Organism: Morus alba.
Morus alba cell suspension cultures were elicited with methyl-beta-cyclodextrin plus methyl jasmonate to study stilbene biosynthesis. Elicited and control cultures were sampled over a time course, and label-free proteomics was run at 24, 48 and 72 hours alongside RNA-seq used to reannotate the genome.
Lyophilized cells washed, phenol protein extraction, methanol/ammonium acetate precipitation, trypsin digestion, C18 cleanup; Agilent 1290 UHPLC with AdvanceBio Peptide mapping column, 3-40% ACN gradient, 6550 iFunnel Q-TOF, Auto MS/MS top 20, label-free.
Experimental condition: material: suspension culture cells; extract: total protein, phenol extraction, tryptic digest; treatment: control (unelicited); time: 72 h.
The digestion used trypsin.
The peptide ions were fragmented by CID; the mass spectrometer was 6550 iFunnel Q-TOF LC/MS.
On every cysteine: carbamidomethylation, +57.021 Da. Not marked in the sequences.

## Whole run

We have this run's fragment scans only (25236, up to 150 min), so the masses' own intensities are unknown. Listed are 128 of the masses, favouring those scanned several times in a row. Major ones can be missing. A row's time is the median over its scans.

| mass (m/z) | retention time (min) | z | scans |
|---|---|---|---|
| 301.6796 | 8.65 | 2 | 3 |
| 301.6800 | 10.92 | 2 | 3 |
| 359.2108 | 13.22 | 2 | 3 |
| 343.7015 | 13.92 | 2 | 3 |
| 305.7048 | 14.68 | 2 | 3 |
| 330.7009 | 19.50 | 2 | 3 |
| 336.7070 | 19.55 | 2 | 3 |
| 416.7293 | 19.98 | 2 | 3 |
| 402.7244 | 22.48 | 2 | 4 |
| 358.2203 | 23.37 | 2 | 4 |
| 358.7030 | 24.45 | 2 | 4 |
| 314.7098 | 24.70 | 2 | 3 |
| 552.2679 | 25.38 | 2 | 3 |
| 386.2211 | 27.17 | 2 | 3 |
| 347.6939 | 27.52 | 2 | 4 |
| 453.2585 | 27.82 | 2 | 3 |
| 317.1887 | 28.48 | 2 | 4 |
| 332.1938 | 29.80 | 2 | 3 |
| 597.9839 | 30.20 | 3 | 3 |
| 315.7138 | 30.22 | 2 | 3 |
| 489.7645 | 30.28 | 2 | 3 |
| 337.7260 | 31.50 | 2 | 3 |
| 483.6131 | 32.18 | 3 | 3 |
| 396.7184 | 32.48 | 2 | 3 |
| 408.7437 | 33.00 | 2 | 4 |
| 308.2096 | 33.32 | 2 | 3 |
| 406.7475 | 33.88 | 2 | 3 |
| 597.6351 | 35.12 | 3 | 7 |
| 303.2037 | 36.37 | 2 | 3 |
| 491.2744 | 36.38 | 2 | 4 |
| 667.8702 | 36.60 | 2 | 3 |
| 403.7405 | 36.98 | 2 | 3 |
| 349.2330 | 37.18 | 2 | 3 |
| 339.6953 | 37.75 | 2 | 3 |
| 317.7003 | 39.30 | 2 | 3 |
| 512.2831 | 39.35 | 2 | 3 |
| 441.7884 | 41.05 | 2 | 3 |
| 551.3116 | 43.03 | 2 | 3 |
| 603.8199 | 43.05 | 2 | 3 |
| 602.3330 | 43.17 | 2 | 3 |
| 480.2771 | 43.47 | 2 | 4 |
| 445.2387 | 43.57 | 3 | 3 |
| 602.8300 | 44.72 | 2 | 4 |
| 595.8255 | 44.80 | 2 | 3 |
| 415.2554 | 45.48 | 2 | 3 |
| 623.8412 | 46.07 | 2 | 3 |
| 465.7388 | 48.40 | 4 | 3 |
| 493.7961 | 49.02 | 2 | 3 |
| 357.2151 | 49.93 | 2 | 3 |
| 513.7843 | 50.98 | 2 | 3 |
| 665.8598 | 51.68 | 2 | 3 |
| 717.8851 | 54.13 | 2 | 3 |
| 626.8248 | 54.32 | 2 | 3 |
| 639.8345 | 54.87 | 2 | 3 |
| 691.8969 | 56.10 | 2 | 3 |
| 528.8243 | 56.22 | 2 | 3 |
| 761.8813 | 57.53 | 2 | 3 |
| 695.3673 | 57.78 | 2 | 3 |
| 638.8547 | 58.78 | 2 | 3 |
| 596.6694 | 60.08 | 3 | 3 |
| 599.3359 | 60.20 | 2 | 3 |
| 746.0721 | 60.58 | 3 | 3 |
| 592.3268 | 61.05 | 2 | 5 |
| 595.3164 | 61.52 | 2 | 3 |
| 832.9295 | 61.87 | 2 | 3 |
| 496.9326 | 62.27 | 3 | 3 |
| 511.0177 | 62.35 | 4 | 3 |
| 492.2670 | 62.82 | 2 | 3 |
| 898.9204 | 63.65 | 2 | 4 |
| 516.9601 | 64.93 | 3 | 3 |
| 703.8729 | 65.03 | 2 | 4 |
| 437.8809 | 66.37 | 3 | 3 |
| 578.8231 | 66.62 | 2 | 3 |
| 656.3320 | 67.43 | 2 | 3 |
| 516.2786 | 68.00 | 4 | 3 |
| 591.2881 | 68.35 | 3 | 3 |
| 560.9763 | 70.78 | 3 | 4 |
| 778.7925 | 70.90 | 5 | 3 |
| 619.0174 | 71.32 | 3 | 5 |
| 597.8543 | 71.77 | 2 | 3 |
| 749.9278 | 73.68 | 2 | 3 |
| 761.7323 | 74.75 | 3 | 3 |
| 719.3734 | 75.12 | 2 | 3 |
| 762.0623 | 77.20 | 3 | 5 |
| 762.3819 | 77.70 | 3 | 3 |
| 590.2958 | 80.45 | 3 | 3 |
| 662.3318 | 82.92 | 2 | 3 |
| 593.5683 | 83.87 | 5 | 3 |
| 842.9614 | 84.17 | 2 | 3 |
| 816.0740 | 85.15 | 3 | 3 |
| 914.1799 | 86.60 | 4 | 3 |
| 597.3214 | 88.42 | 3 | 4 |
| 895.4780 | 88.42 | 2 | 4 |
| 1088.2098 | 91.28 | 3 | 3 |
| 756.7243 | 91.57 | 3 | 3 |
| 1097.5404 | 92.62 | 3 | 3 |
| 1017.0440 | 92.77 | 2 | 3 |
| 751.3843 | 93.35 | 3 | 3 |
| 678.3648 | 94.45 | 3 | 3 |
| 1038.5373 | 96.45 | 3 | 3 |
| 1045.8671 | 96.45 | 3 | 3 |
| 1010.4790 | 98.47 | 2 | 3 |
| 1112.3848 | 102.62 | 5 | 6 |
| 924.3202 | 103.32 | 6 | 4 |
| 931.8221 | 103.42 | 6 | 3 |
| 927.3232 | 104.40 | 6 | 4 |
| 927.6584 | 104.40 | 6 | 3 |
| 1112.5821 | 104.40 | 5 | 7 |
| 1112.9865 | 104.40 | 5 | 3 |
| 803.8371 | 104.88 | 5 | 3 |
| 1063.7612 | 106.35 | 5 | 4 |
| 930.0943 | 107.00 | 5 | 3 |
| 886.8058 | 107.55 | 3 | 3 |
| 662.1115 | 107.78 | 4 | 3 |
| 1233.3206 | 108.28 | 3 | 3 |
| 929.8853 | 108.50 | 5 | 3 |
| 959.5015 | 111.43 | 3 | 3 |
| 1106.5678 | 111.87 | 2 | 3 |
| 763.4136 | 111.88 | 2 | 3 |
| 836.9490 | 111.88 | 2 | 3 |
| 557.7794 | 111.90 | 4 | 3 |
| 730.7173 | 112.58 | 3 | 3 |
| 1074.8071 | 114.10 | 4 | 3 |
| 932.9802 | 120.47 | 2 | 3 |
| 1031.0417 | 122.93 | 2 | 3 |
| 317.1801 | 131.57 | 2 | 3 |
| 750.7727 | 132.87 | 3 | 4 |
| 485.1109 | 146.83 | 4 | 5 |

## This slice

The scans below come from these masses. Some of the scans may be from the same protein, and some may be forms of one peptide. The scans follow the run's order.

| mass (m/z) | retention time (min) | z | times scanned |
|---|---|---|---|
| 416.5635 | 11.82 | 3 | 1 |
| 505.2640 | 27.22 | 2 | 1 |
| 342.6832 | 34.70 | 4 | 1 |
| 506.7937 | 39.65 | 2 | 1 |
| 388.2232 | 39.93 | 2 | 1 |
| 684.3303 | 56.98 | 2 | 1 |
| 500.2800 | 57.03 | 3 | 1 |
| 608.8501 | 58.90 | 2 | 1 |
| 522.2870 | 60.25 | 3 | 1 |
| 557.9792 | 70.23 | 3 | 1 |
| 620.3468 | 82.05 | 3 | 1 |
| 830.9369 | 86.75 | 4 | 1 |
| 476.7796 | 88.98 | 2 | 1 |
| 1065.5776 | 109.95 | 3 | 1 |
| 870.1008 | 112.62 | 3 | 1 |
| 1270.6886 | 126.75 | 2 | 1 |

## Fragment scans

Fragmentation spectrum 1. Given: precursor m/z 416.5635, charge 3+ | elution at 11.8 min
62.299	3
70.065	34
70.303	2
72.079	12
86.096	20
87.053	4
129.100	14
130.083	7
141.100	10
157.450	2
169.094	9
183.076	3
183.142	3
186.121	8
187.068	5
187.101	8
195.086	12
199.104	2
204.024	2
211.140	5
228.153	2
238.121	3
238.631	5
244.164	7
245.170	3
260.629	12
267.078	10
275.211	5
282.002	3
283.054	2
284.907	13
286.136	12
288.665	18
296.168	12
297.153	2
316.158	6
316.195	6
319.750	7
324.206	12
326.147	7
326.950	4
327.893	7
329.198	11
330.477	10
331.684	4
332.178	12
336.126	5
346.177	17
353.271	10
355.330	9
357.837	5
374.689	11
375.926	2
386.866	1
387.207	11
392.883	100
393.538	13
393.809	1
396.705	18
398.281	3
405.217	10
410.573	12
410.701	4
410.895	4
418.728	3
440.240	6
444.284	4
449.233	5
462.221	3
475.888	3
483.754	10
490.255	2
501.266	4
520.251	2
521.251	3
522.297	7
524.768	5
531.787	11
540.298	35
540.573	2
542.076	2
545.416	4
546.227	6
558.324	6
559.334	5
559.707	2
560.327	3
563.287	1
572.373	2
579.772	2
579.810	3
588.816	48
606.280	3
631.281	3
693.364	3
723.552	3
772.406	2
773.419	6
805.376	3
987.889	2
Sequence: APLGHDVEGKPK, probability 0.99
Peak identities: immonium P at 70.065, immonium V at 72.079, immonium L/I at 86.096, y1-H2O at 129.100, y1-NH3 at 130.083, a2 at 141.100, b2 at 169.094, b5^2+ at 238.631, y2 at 244.164, int(VEG) at 286.136, y6^2+ at 329.198, y11^3+ at 392.883, precursor-NH3^3+ at 410.895, y9^2+ at 483.754, int(PLGHD) at 520.251, y10-NH3^2+ at 531.787, y10^2+ at 540.298, y5 at 558.324, y11-H2O^2+ at 579.810, y11^2+ at 588.816, y7 at 772.406

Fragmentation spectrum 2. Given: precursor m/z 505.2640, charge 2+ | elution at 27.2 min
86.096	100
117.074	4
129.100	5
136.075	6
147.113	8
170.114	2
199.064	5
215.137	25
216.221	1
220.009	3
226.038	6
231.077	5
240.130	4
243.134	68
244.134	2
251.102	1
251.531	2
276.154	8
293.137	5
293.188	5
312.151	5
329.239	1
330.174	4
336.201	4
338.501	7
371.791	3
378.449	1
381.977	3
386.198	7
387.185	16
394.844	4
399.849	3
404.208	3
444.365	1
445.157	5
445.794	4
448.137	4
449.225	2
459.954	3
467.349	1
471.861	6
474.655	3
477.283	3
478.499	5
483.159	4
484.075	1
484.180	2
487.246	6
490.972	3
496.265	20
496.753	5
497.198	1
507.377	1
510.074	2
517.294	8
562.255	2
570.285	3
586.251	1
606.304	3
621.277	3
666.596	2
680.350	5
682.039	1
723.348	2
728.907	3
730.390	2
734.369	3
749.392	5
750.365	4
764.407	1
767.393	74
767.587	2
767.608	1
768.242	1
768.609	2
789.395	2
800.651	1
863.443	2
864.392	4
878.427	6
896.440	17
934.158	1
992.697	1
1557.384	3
Sequence: IESYLQEK, probability 0.99
Peak identities: immonium L/I at 86.096, y1-H2O at 129.100, immonium Y at 136.075, y1 at 147.113, a2 at 215.137, b2 at 243.134, int(SY) at 251.102, y2 at 276.154, b3-H2O at 312.151, y3-H2O at 386.198, y3-NH3 at 387.185, y3 at 404.208, precursor-H2O^2+ at 496.265, precursor-NH3^2+ at 496.753, y4 at 517.294, b5 at 606.304, y5 at 680.350, b6 at 734.369, y6-H2O at 749.392, y6-NH3 at 750.365, y6 at 767.393, y7-H2O at 878.427, y7 at 896.440

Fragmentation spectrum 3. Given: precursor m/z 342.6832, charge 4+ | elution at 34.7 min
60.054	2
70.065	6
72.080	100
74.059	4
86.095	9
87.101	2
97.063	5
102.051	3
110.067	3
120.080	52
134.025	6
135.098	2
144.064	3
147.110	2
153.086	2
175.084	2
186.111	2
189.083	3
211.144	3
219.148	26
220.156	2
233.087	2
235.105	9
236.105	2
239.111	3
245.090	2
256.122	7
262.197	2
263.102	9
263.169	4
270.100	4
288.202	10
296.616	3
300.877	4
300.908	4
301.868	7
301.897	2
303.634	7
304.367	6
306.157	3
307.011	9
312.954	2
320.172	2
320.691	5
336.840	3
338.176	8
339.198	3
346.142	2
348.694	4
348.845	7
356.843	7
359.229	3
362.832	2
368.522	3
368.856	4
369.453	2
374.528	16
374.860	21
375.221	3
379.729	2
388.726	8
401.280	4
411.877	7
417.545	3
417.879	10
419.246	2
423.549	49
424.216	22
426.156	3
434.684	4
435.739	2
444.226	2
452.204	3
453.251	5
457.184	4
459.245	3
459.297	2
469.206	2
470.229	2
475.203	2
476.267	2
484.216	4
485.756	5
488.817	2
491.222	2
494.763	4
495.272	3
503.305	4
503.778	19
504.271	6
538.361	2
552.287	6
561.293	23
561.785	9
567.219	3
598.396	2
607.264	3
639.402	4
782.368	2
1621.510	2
Sequence: no confident match

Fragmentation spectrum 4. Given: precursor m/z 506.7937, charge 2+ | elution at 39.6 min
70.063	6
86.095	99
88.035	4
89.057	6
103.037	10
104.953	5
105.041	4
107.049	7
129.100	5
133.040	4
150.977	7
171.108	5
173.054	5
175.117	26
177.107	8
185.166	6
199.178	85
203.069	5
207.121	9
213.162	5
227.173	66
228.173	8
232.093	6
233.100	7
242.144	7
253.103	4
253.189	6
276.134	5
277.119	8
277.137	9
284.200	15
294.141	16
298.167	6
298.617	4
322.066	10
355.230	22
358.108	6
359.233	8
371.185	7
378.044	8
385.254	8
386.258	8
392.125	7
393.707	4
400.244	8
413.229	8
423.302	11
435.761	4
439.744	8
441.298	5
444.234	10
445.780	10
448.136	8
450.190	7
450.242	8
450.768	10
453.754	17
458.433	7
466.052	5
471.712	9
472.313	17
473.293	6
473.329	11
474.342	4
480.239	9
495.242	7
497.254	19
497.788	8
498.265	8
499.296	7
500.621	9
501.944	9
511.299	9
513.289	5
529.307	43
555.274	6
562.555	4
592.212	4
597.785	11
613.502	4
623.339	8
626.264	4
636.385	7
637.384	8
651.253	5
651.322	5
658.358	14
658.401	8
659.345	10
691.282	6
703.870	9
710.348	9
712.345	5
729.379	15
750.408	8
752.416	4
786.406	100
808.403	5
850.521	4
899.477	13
Sequence: LLGAEGSPIR, probability 0.99
Peak identities: immonium P at 70.063, immonium L/I at 86.095, y1 at 175.117, a2 at 199.178, b2 at 227.173, b3 at 284.200, b4 at 355.230, y3 at 385.254, y8^2+ at 393.707, y9^2+ at 450.242, precursor-H2O^2+ at 497.788, y5-H2O at 511.299, y5 at 529.307, y6 at 658.358, y7-NH3 at 712.345, y7 at 729.379, y8 at 786.406, y9 at 899.477

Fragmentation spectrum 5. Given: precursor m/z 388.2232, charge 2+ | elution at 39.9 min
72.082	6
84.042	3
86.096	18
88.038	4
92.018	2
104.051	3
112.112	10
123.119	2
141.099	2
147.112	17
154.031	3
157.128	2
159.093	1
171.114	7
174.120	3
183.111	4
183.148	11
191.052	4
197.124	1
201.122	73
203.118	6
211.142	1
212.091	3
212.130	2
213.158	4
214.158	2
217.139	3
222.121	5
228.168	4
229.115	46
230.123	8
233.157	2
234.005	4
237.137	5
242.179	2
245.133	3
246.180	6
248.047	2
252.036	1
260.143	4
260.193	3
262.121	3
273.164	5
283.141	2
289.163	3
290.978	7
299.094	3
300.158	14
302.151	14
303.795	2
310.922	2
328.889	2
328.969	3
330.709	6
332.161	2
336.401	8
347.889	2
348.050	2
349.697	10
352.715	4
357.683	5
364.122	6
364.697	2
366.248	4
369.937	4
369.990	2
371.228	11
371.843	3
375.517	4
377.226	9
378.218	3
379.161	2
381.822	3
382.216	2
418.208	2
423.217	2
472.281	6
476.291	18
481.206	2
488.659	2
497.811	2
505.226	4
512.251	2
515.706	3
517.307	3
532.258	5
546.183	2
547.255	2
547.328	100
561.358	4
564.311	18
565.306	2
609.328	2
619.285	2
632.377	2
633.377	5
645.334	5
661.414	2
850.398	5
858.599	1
Sequence: DLAVMVK, probability 0.98
Peak identities: immonium V at 72.082, immonium L/I at 86.096, a1 at 88.038, immonium M at 104.051, y1 at 147.112, int(AV) at 171.114, a2 at 201.122, b2 at 229.115, y2 at 246.180, b3 at 300.158, int(AVM) at 302.151, y6^2+ at 330.709, y3 at 377.226, y4 at 476.291, b5-H2O at 512.251, y5 at 547.328

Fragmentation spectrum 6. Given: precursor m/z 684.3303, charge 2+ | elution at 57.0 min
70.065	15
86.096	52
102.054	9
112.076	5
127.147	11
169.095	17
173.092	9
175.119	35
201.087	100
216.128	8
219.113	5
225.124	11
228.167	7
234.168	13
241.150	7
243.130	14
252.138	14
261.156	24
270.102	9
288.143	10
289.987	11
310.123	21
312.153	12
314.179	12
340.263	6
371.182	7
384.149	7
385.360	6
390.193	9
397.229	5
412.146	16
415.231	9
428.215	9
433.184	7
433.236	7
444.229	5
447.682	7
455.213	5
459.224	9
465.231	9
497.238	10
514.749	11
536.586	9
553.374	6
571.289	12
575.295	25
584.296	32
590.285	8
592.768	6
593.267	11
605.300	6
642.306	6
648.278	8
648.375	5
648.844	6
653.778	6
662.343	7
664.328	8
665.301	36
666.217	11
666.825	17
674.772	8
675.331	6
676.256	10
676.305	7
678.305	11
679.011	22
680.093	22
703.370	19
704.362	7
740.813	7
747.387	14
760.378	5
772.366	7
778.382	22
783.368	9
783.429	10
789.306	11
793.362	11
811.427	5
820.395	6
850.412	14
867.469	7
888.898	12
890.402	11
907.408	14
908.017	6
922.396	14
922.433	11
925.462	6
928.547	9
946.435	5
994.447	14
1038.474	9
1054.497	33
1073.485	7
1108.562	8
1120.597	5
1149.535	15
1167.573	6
Sequence: AEIFELSNGTMR, probability 0.90
Peak identities: immonium L/I at 86.096, immonium E at 102.054, a2 at 173.092, y1 at 175.119, b2 at 201.087, y10-H2O^2+ at 575.295, y10^2+ at 584.296, b5 at 590.285, y6-NH3 at 648.278, y6 at 665.301, precursor-H2O^2+ at 675.331, b6 at 703.370, y7-H2O at 760.378, y7 at 778.382, y8-NH3 at 890.402, y9 at 1054.497, y10 at 1167.573

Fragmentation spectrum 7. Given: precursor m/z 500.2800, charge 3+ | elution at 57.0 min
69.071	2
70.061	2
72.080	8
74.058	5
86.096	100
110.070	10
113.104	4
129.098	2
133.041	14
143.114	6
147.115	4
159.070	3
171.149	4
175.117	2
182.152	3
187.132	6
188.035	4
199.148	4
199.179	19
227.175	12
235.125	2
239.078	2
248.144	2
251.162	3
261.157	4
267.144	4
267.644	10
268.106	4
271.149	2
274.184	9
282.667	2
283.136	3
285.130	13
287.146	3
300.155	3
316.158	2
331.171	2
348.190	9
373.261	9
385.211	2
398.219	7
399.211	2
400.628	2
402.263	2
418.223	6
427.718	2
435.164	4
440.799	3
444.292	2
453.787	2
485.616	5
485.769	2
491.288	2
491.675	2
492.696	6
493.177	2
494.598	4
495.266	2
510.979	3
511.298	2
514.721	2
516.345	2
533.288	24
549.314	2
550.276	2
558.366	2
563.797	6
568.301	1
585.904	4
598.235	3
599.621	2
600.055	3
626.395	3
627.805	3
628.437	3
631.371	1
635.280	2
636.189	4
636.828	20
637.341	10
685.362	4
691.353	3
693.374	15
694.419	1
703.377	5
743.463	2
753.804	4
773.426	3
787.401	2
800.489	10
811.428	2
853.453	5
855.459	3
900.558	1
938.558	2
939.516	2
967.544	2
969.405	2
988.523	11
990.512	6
Sequence: IIFHPSTGLCVVR, probability 0.99
Peak identities: immonium V at 72.080, immonium L/I at 86.096, immonium H at 110.070, immonium C(cam) at 133.041, y1 at 175.117, y3^2+ at 187.132, a2 at 199.179, b2 at 227.175, int(IF) at 261.157, y4^2+ at 267.144, y2 at 274.184, y3 at 373.261, int(IFH) at 398.219, b8-H2O^2+ at 418.223, y9-H2O^2+ at 485.769, precursor-NH3^3+ at 494.598, b4 at 511.298, y4 at 533.288, b10^2+ at 563.797, y11^2+ at 636.828, y12^2+ at 693.374, y7-NH3 at 787.401, b8 at 853.453, y9 at 988.523

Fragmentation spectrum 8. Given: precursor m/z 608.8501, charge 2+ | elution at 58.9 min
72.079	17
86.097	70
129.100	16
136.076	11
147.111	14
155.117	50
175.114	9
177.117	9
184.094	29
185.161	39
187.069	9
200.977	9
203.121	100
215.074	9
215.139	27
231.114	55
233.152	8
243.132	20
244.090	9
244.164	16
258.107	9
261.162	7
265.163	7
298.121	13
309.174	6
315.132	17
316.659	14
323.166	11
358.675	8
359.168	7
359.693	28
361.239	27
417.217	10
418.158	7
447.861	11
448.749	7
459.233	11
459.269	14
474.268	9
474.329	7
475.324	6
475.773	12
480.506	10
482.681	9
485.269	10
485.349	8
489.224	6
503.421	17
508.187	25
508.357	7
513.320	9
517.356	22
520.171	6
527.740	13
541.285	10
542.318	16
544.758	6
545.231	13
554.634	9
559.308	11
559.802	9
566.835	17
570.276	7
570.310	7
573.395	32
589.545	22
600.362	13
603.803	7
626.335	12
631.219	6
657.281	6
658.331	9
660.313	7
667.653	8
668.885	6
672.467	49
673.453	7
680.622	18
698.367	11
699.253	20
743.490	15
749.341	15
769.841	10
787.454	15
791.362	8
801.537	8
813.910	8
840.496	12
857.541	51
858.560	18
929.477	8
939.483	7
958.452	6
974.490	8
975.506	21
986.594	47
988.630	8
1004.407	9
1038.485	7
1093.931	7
Sequence: VMEGGAVVLTLK, probability 0.99
Peak identities: immonium V at 72.079, immonium L/I at 86.097, y1-H2O at 129.100, y1 at 147.111, a2 at 203.121, b2 at 231.114, int(EGG) at 244.090, y3 at 361.239, y4 at 474.329, b6 at 545.231, y11^2+ at 559.308, y5 at 573.395, y6 at 672.467, y7 at 743.490, y9-NH3 at 840.496, y9 at 857.541, b10-H2O at 939.483, y10 at 986.594

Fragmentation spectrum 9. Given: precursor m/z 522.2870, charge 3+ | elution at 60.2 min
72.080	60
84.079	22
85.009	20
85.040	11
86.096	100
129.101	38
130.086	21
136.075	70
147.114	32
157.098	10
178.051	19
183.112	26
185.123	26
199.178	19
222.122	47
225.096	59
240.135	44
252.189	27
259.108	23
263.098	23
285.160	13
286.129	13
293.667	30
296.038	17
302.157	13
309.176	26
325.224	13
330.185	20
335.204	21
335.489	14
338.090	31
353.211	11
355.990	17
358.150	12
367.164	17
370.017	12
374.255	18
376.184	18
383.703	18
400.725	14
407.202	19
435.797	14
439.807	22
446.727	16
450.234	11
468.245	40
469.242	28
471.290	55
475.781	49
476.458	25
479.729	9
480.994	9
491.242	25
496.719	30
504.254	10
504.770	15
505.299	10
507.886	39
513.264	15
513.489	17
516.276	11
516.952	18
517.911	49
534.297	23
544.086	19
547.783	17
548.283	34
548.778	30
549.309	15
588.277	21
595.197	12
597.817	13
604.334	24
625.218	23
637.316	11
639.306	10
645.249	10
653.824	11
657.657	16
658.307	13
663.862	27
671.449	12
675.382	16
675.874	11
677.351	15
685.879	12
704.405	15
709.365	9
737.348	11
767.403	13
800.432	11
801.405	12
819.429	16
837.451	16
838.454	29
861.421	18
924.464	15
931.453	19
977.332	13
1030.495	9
Sequence: (pyro)-QKLDFLAASHPNLK, probability 0.98
Peak identities: immonium K-NH3 at 84.079, immonium L/I at 86.096, y1-H2O at 129.101, y1-NH3 at 130.086, y1 at 147.114, b2-H2O at 222.122, b2 at 240.135, a3 at 325.224, b3-H2O at 335.204, b3 at 353.211, int(LDF) at 376.184, b4-H2O at 450.234, b4 at 468.245, y4 at 471.290, y9^2+ at 475.781, precursor-H2O^3+ at 516.276, b10^2+ at 547.783, y10^2+ at 549.309, y11-H2O^2+ at 597.817, y8 at 837.451

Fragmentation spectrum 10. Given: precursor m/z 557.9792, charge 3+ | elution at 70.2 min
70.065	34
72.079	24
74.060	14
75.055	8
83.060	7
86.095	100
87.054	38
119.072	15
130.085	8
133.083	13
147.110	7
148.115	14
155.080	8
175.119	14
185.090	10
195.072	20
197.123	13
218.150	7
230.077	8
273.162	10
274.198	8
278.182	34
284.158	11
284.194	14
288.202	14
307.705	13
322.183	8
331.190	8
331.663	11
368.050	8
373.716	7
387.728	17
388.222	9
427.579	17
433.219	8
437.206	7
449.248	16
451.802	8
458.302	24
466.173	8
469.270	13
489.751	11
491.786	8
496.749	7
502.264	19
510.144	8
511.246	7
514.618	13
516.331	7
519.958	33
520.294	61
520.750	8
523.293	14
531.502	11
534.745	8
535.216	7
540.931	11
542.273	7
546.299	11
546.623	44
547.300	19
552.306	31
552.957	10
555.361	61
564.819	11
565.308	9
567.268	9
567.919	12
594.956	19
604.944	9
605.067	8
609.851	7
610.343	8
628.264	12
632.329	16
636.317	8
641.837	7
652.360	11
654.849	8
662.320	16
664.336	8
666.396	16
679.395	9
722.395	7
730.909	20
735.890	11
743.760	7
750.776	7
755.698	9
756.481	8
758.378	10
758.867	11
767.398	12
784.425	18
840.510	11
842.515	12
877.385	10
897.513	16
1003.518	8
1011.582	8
Sequence: NPELAHILNDPGILR, probability 0.99
Peak identities: immonium P at 70.065, immonium L/I at 86.095, a1 at 87.054, y1 at 175.119, b2-NH3 at 195.072, y5^2+ at 278.182, int(GIL) at 284.194, y2 at 288.202, int(LAH) at 322.183, b6^2+ at 331.663, b4-NH3 at 437.206, y4 at 458.302, y14^3+ at 519.958, y14^3+ 13C at 520.294, precursor-NH3^3+ at 552.306, y5 at 555.361, y11^2+ at 609.851, b12^2+ at 636.317, b6 at 662.320, y12^2+ at 666.396, y13-NH3^2+ at 722.395, y13^2+ at 730.909, b7-NH3 at 758.378, y7-NH3 at 767.398, y7 at 784.425, y8 at 897.513

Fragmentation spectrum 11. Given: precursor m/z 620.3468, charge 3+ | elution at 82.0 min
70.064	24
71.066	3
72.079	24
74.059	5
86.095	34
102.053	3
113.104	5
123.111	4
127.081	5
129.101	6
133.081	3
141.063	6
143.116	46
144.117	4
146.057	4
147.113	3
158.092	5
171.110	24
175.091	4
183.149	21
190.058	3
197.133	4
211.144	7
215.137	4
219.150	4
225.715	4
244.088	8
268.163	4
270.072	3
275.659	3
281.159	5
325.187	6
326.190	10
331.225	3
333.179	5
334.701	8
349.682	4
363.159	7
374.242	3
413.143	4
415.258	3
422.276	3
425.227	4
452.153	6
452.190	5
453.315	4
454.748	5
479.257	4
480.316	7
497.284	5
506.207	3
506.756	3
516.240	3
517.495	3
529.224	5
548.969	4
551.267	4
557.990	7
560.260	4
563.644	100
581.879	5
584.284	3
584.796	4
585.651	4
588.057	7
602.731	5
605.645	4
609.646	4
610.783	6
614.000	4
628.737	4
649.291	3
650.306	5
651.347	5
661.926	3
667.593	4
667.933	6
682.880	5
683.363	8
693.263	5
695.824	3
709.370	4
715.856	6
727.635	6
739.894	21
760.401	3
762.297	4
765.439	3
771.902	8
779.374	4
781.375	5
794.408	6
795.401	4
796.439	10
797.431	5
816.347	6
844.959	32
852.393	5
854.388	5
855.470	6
Sequence: GLPLNATATLLENEFKK, probability 0.99
Peak identities: immonium P at 70.064, y1^2+ at 74.059, immonium L/I at 86.095, y1-H2O at 129.101, a2 at 143.116, y1 at 147.113, b2 at 171.110, b3 at 268.163, int(PLN) at 325.187, y5^2+ at 333.179, y3 at 422.276, y15^3+ at 563.644, y12^2+ at 682.880, y13^2+ at 739.894, y6 at 794.408, y14^2+ at 796.439, y15^2+ at 844.959

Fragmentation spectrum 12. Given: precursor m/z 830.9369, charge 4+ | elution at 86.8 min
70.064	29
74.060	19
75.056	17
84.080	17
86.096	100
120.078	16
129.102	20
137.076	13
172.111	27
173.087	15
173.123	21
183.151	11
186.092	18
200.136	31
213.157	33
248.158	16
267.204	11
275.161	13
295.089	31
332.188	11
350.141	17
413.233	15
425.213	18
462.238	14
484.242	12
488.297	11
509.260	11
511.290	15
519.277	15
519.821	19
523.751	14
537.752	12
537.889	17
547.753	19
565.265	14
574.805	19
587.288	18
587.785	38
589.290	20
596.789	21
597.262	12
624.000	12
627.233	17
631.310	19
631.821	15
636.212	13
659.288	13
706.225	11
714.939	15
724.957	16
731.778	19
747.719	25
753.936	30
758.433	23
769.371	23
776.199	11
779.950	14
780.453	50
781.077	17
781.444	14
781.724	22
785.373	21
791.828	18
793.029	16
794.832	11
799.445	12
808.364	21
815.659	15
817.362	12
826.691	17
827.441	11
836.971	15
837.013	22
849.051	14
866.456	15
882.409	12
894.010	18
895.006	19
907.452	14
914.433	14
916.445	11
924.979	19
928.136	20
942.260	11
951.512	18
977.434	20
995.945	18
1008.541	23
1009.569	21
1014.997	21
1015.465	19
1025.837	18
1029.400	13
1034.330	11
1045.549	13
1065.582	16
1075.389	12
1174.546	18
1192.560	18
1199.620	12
Sequence: no peptide assigned

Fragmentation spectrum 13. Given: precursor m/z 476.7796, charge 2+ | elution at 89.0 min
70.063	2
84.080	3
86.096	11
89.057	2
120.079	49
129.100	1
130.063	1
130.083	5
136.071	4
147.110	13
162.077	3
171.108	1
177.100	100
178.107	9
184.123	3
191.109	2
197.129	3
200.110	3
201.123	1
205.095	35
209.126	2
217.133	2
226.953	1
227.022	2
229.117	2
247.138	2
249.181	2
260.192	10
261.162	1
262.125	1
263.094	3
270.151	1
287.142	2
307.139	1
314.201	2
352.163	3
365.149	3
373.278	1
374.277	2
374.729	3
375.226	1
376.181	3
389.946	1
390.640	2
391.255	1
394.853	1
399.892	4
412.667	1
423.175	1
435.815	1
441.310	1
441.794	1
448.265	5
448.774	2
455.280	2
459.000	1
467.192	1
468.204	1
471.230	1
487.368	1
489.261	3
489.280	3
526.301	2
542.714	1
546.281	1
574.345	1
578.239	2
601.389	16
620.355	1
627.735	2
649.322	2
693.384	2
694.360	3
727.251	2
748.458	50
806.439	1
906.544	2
Sequence: GFFDLLIK, probability 0.99
Peak identities: immonium K-NH3 at 84.080, immonium L/I at 86.096, immonium F at 120.079, y1-H2O at 129.100, y1-NH3 at 130.083, y1 at 147.110, a2 at 177.100, int(DL-CO) at 201.123, b2 at 205.095, int(DL) at 229.117, y2 at 260.192, b3 at 352.163, y3 at 373.278, y6^2+ at 374.729, int(FDL) at 376.181, y7^2+ at 448.265, int(DLLI) at 455.280, b4 at 467.192, y5 at 601.389, y6 at 748.458, b7 at 806.439

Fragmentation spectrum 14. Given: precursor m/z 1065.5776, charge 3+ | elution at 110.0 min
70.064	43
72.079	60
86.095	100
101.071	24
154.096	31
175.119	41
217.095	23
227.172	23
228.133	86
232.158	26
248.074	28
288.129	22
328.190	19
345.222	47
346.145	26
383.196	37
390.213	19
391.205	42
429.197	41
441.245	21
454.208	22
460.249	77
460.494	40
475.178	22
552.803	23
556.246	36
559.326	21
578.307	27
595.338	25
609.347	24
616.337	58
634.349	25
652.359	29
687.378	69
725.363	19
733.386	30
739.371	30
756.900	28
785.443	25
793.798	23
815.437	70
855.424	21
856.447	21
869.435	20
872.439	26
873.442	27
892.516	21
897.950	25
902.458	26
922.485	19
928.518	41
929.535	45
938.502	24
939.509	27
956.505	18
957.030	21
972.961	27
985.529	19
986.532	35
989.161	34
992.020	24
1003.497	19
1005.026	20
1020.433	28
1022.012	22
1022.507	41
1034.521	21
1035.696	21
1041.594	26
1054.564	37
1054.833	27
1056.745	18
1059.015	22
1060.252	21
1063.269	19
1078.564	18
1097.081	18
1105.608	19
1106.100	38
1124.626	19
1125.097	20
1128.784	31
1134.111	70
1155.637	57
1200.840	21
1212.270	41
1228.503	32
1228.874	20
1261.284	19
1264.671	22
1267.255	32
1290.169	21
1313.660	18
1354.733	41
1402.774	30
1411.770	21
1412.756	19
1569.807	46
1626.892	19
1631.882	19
Sequence: LNYPGLDVIGGNVVTISQAQNLIQAGVDGLR, probability 0.99
Peak identities: immonium P at 70.064, immonium V at 72.079, immonium L/I at 86.095, immonium Q at 101.071, y1 at 175.119, b2 at 228.133, y3-NH3 at 328.190, y3 at 345.222, b3 at 391.205, y4 at 460.249, y5 at 559.326, int(PGLDVI) at 595.338, y6 at 616.337, y7 at 687.378, y14-NH3^2+ at 733.386, y8 at 815.437, b8-NH3 at 855.424, b8 at 872.439, b8 13C at 873.442, y9 at 928.518, b9 at 985.529, y10 at 1041.594, y22-NH3^2+ at 1097.081, y22^2+ at 1105.608, y22^2+ 13C at 1106.100, y11 at 1155.637, y13 at 1354.733, y28^2+ at 1402.774, b14 at 1411.770, y15 at 1569.807

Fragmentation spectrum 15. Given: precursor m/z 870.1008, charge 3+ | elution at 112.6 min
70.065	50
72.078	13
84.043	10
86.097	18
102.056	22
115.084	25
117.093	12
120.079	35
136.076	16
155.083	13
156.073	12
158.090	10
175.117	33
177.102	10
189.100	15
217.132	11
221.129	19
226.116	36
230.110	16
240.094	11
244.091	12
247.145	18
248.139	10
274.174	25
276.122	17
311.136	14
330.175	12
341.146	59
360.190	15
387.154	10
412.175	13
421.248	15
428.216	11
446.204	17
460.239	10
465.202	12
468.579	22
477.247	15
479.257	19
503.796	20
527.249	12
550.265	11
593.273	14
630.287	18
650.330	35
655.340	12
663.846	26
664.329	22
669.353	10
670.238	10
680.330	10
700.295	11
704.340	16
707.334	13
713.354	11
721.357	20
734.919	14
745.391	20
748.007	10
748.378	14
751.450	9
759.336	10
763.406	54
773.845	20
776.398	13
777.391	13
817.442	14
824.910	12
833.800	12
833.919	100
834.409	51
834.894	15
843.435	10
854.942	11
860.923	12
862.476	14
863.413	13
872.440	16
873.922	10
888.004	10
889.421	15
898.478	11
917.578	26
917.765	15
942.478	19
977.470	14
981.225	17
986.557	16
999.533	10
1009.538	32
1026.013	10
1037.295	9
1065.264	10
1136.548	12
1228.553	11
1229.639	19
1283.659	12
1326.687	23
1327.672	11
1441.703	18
Sequence: FTQSFFLAPQDPGYFVLNDVFR, probability 0.90
Peak identities: immonium P at 70.065, immonium V at 72.078, immonium Q-NH3 at 84.043, immonium L/I at 86.097, immonium F at 120.079, immonium Y at 136.076, y1-NH3 at 158.090, y1 at 175.117, a2 at 221.129, int(PQD) at 341.146, y3 at 421.248, b4-H2O at 446.204, b5-H2O at 593.273, y5 at 650.330, y11-NH3^2+ at 655.340, y11^2+ at 663.846, y12^2+ at 721.357, y6-H2O at 745.391, y6 at 763.406, y13-H2O^2+ at 776.398, y14-H2O^2+ at 824.910, y14^2+ at 833.919, y15-NH3^2+ at 860.923, y7 at 862.476, b8 at 942.478, y8 at 1009.538, y10 at 1229.639, y11 at 1326.687, y12 at 1441.703

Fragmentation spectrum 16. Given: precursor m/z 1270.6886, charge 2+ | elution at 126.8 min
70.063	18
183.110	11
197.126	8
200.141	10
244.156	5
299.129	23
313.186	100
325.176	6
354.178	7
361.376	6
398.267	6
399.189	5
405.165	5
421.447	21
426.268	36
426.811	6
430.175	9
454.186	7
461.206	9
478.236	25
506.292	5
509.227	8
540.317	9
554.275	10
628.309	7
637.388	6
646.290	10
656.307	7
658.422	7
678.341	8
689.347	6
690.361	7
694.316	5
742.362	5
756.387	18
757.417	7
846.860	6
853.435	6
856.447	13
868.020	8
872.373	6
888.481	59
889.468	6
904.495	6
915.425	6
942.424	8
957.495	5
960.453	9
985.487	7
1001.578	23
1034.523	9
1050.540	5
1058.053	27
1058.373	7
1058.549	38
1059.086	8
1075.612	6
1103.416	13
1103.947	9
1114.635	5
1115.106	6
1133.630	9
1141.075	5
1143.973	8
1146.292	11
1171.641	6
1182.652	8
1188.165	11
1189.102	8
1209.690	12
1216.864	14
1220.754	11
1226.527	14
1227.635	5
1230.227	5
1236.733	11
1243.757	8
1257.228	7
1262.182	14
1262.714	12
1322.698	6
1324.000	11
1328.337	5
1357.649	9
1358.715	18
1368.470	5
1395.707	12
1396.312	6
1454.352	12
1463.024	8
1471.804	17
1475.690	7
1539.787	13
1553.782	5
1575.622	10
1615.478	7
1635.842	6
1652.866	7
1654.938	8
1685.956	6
Sequence: VVNIPNSMTILDELLPISIEMAK, probability 0.99
Peak identities: immonium P at 70.063, b3 at 313.186, b4 at 426.268, int(PNSM) at 430.175, y4-NH3 at 461.206, y4 at 478.236, b5-NH3 at 506.292, y6 at 678.341, y8 at 888.481, y9 at 1001.578, y19^2+ at 1058.053, y19^2+ 13C at 1058.549, y10 at 1114.635, y21^2+ at 1171.641, b11 at 1182.652, precursor-NH3^2+ at 1262.182, y12 at 1358.715, y13 at 1471.804, b14 at 1539.787, b15-NH3 at 1635.842, b15 at 1652.866, y15 at 1685.956

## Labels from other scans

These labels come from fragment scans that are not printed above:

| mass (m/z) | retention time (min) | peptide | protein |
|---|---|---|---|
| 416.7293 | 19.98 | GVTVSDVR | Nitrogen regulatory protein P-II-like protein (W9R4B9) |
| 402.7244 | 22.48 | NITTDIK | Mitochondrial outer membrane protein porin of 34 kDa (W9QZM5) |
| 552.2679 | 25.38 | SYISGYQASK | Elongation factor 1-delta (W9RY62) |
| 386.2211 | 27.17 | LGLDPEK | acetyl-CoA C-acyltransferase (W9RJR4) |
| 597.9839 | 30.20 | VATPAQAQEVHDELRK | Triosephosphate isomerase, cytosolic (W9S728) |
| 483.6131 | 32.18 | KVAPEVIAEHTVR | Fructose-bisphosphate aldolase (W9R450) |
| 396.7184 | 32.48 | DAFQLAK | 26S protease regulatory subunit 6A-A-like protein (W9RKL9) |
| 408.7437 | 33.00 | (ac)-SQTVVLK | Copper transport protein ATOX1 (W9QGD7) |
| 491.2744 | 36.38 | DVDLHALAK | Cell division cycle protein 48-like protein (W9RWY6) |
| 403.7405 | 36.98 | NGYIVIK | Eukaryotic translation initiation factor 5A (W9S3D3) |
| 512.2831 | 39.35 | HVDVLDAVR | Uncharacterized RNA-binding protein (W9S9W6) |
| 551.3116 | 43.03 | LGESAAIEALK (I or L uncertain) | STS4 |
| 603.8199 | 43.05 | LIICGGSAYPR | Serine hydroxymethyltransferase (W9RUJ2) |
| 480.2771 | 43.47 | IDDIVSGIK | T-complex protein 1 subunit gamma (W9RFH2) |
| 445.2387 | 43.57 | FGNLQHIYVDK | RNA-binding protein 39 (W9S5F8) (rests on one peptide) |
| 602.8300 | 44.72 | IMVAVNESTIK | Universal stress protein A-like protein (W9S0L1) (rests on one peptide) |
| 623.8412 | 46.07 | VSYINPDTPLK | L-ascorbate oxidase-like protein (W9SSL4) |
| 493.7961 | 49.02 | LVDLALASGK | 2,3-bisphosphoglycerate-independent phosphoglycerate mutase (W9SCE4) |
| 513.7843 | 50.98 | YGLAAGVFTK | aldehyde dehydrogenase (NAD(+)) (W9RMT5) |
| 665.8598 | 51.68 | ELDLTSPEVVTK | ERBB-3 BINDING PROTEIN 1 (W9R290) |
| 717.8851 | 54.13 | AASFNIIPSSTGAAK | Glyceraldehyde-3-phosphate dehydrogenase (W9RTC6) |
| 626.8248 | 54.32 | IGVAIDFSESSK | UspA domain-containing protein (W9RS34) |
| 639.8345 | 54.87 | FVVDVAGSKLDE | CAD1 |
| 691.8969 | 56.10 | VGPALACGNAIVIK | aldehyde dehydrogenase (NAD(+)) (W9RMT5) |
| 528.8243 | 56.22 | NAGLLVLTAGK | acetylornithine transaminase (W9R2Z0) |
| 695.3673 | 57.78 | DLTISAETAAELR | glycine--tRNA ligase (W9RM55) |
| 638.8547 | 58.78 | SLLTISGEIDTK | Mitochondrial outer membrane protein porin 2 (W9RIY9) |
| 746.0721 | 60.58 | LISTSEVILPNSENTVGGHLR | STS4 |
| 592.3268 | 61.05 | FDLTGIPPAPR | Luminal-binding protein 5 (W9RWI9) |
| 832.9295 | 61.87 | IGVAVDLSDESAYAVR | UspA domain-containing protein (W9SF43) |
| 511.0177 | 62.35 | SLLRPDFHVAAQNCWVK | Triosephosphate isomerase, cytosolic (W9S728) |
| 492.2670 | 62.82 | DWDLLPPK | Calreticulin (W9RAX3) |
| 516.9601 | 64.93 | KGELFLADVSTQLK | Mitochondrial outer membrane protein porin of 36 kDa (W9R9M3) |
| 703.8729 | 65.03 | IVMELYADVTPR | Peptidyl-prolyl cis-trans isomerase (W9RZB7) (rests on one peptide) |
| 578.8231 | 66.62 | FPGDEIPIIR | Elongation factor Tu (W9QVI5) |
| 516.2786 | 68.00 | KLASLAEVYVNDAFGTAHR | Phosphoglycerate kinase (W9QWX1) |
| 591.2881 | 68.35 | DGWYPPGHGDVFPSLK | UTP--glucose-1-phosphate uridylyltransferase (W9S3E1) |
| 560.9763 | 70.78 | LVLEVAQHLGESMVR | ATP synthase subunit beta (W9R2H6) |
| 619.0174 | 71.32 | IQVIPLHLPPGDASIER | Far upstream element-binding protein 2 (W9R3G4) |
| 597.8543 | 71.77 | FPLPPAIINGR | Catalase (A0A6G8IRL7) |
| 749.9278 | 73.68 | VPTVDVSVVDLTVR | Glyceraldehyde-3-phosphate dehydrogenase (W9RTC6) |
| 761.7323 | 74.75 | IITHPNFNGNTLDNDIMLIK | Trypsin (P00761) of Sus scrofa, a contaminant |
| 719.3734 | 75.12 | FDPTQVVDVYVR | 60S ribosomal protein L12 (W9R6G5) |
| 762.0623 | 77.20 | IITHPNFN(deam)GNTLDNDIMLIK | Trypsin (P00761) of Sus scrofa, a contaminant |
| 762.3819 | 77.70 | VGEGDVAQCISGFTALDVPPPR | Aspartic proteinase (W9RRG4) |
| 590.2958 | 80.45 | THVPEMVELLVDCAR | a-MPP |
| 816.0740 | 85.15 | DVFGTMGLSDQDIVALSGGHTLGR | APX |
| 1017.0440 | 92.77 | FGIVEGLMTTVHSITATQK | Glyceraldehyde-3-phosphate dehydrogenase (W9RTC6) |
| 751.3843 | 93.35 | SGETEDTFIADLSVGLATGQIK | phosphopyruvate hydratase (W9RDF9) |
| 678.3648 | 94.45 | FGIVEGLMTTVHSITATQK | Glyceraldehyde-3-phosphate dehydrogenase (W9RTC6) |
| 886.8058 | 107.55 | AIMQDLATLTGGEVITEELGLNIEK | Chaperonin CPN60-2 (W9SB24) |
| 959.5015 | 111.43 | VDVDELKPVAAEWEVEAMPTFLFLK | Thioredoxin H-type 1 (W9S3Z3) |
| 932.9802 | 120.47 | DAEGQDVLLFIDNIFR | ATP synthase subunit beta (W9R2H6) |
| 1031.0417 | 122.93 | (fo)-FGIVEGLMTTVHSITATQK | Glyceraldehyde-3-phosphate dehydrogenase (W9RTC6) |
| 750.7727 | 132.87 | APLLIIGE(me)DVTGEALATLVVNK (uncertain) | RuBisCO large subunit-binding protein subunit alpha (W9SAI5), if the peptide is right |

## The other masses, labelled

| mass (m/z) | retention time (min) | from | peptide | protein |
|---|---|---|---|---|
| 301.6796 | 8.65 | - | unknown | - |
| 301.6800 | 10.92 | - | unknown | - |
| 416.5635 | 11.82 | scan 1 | APLGHDVEGKPK | NADH-cytochrome b5 reductase (W9QFK6) |
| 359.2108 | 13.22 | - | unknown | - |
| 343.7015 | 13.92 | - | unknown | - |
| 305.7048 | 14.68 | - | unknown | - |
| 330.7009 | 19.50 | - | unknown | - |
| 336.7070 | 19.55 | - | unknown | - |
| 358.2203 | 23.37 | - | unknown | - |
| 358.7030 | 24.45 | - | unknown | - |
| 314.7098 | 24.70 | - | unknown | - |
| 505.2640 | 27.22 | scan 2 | IESYLQEK | Inosine-5'-monophosphate dehydrogenase (W9RD41) |
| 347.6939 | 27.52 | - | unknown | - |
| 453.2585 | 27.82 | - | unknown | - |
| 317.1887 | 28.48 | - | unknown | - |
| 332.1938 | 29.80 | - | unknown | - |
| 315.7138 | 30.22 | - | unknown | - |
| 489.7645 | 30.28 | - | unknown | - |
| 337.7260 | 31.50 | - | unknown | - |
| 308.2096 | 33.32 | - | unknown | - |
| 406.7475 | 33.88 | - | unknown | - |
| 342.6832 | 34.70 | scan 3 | unknown | - |
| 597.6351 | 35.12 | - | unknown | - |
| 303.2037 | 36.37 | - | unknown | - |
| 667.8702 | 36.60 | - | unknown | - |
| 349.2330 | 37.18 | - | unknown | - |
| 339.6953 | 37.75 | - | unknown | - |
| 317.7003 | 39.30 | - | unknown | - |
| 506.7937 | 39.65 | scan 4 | LLGAEGSPIR | Kynurenine formamidase (W9S644) |
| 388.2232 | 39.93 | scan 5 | DLAVMVK | Inosine-5'-monophosphate dehydrogenase (W9RD41) |
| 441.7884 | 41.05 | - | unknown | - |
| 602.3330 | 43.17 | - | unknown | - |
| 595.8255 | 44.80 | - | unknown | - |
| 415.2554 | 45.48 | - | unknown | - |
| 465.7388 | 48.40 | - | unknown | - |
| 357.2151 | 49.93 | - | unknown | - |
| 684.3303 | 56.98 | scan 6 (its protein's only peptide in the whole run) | AEIFELSNGTMR | Aldose 1-epimerase (W9RAX4) (rests on one peptide) |
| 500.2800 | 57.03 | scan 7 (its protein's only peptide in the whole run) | IIFHPSTGLCVVR | Glycoside hydrolase family 5 domain-containing protein (W9RKI9) (rests on one peptide) |
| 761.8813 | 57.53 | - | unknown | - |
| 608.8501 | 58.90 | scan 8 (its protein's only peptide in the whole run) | VMEGGAVVLTLK | SART-1 family protein DOT2 (W9RQZ6) (rests on one peptide) |
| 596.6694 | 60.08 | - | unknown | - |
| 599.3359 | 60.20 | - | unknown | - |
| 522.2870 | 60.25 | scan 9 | (pyro)-QKLDFLAASHPNLK | NADH-cytochrome b5 reductase (W9QFK6) |
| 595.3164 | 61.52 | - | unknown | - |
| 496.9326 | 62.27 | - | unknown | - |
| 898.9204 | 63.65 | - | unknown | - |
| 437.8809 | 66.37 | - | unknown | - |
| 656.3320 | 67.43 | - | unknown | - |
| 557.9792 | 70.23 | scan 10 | NPELAHILNDPGILR | Ubiquilin-1 (W9S8S6) |
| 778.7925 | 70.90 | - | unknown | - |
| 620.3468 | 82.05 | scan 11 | GLPLNATATLLENEFKK | Putative G3BP-like protein (W9RMT3) |
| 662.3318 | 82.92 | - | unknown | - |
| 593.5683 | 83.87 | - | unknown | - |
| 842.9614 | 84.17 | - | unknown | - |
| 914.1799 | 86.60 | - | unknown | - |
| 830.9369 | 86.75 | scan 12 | unknown | - |
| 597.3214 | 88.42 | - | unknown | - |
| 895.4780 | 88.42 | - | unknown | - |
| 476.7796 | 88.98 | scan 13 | GFFDLLIK | NADH-cytochrome b5 reductase (W9QFK6) |
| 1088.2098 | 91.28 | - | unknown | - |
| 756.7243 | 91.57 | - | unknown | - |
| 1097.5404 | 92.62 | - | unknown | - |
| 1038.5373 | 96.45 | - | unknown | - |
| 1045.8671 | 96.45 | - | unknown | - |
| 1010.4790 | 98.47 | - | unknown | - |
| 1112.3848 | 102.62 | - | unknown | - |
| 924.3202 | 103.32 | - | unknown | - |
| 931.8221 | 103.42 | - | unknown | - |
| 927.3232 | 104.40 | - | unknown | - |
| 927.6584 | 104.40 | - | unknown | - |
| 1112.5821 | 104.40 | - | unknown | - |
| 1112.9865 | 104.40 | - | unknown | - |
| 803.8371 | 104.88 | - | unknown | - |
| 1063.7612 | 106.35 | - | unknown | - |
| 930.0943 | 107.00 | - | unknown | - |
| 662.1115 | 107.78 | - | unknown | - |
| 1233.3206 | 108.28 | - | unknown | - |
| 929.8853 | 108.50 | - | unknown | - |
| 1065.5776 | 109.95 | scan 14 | LNYPGLDVIGGNVVTISQAQNLIQAGVDGLR | Inosine-5'-monophosphate dehydrogenase (W9RD41) |
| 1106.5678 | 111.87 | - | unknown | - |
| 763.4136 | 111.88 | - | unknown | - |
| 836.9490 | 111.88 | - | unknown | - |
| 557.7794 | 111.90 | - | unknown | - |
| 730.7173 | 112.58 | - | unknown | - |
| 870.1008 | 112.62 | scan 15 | FTQSFFLAPQDPGYFVLNDVFR | Putative G3BP-like protein (W9RMT3) |
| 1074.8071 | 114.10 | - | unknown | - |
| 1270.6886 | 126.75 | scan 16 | VVNIPNSMTILDELLPISIEMAK | UDP-glucose 4,6-dehydratase (W9QTL2) |
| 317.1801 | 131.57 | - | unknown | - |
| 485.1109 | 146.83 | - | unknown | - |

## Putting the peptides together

- Scans 1, 9 and 13: 3 peptides of NADH-cytochrome b5 reductase (L484_005844, W9QFK6, Morus notabilis). These scans cover residues 134-145, 161-168 and 252-265 of its 344 residues.
- Scans 2, 5 and 14: 3 peptides of Inosine-5'-monophosphate dehydrogenase (L484_019247, W9RD41, Morus notabilis). These scans cover residues 183-190, 193-199 and 280-310 of its 500 residues.
- Scans 11 and 15: 2 peptides of Putative G3BP-like protein (L484_007006, W9RMT3, Morus notabilis). These scans cover residues 112-133 and 302-318 of its 466 residues.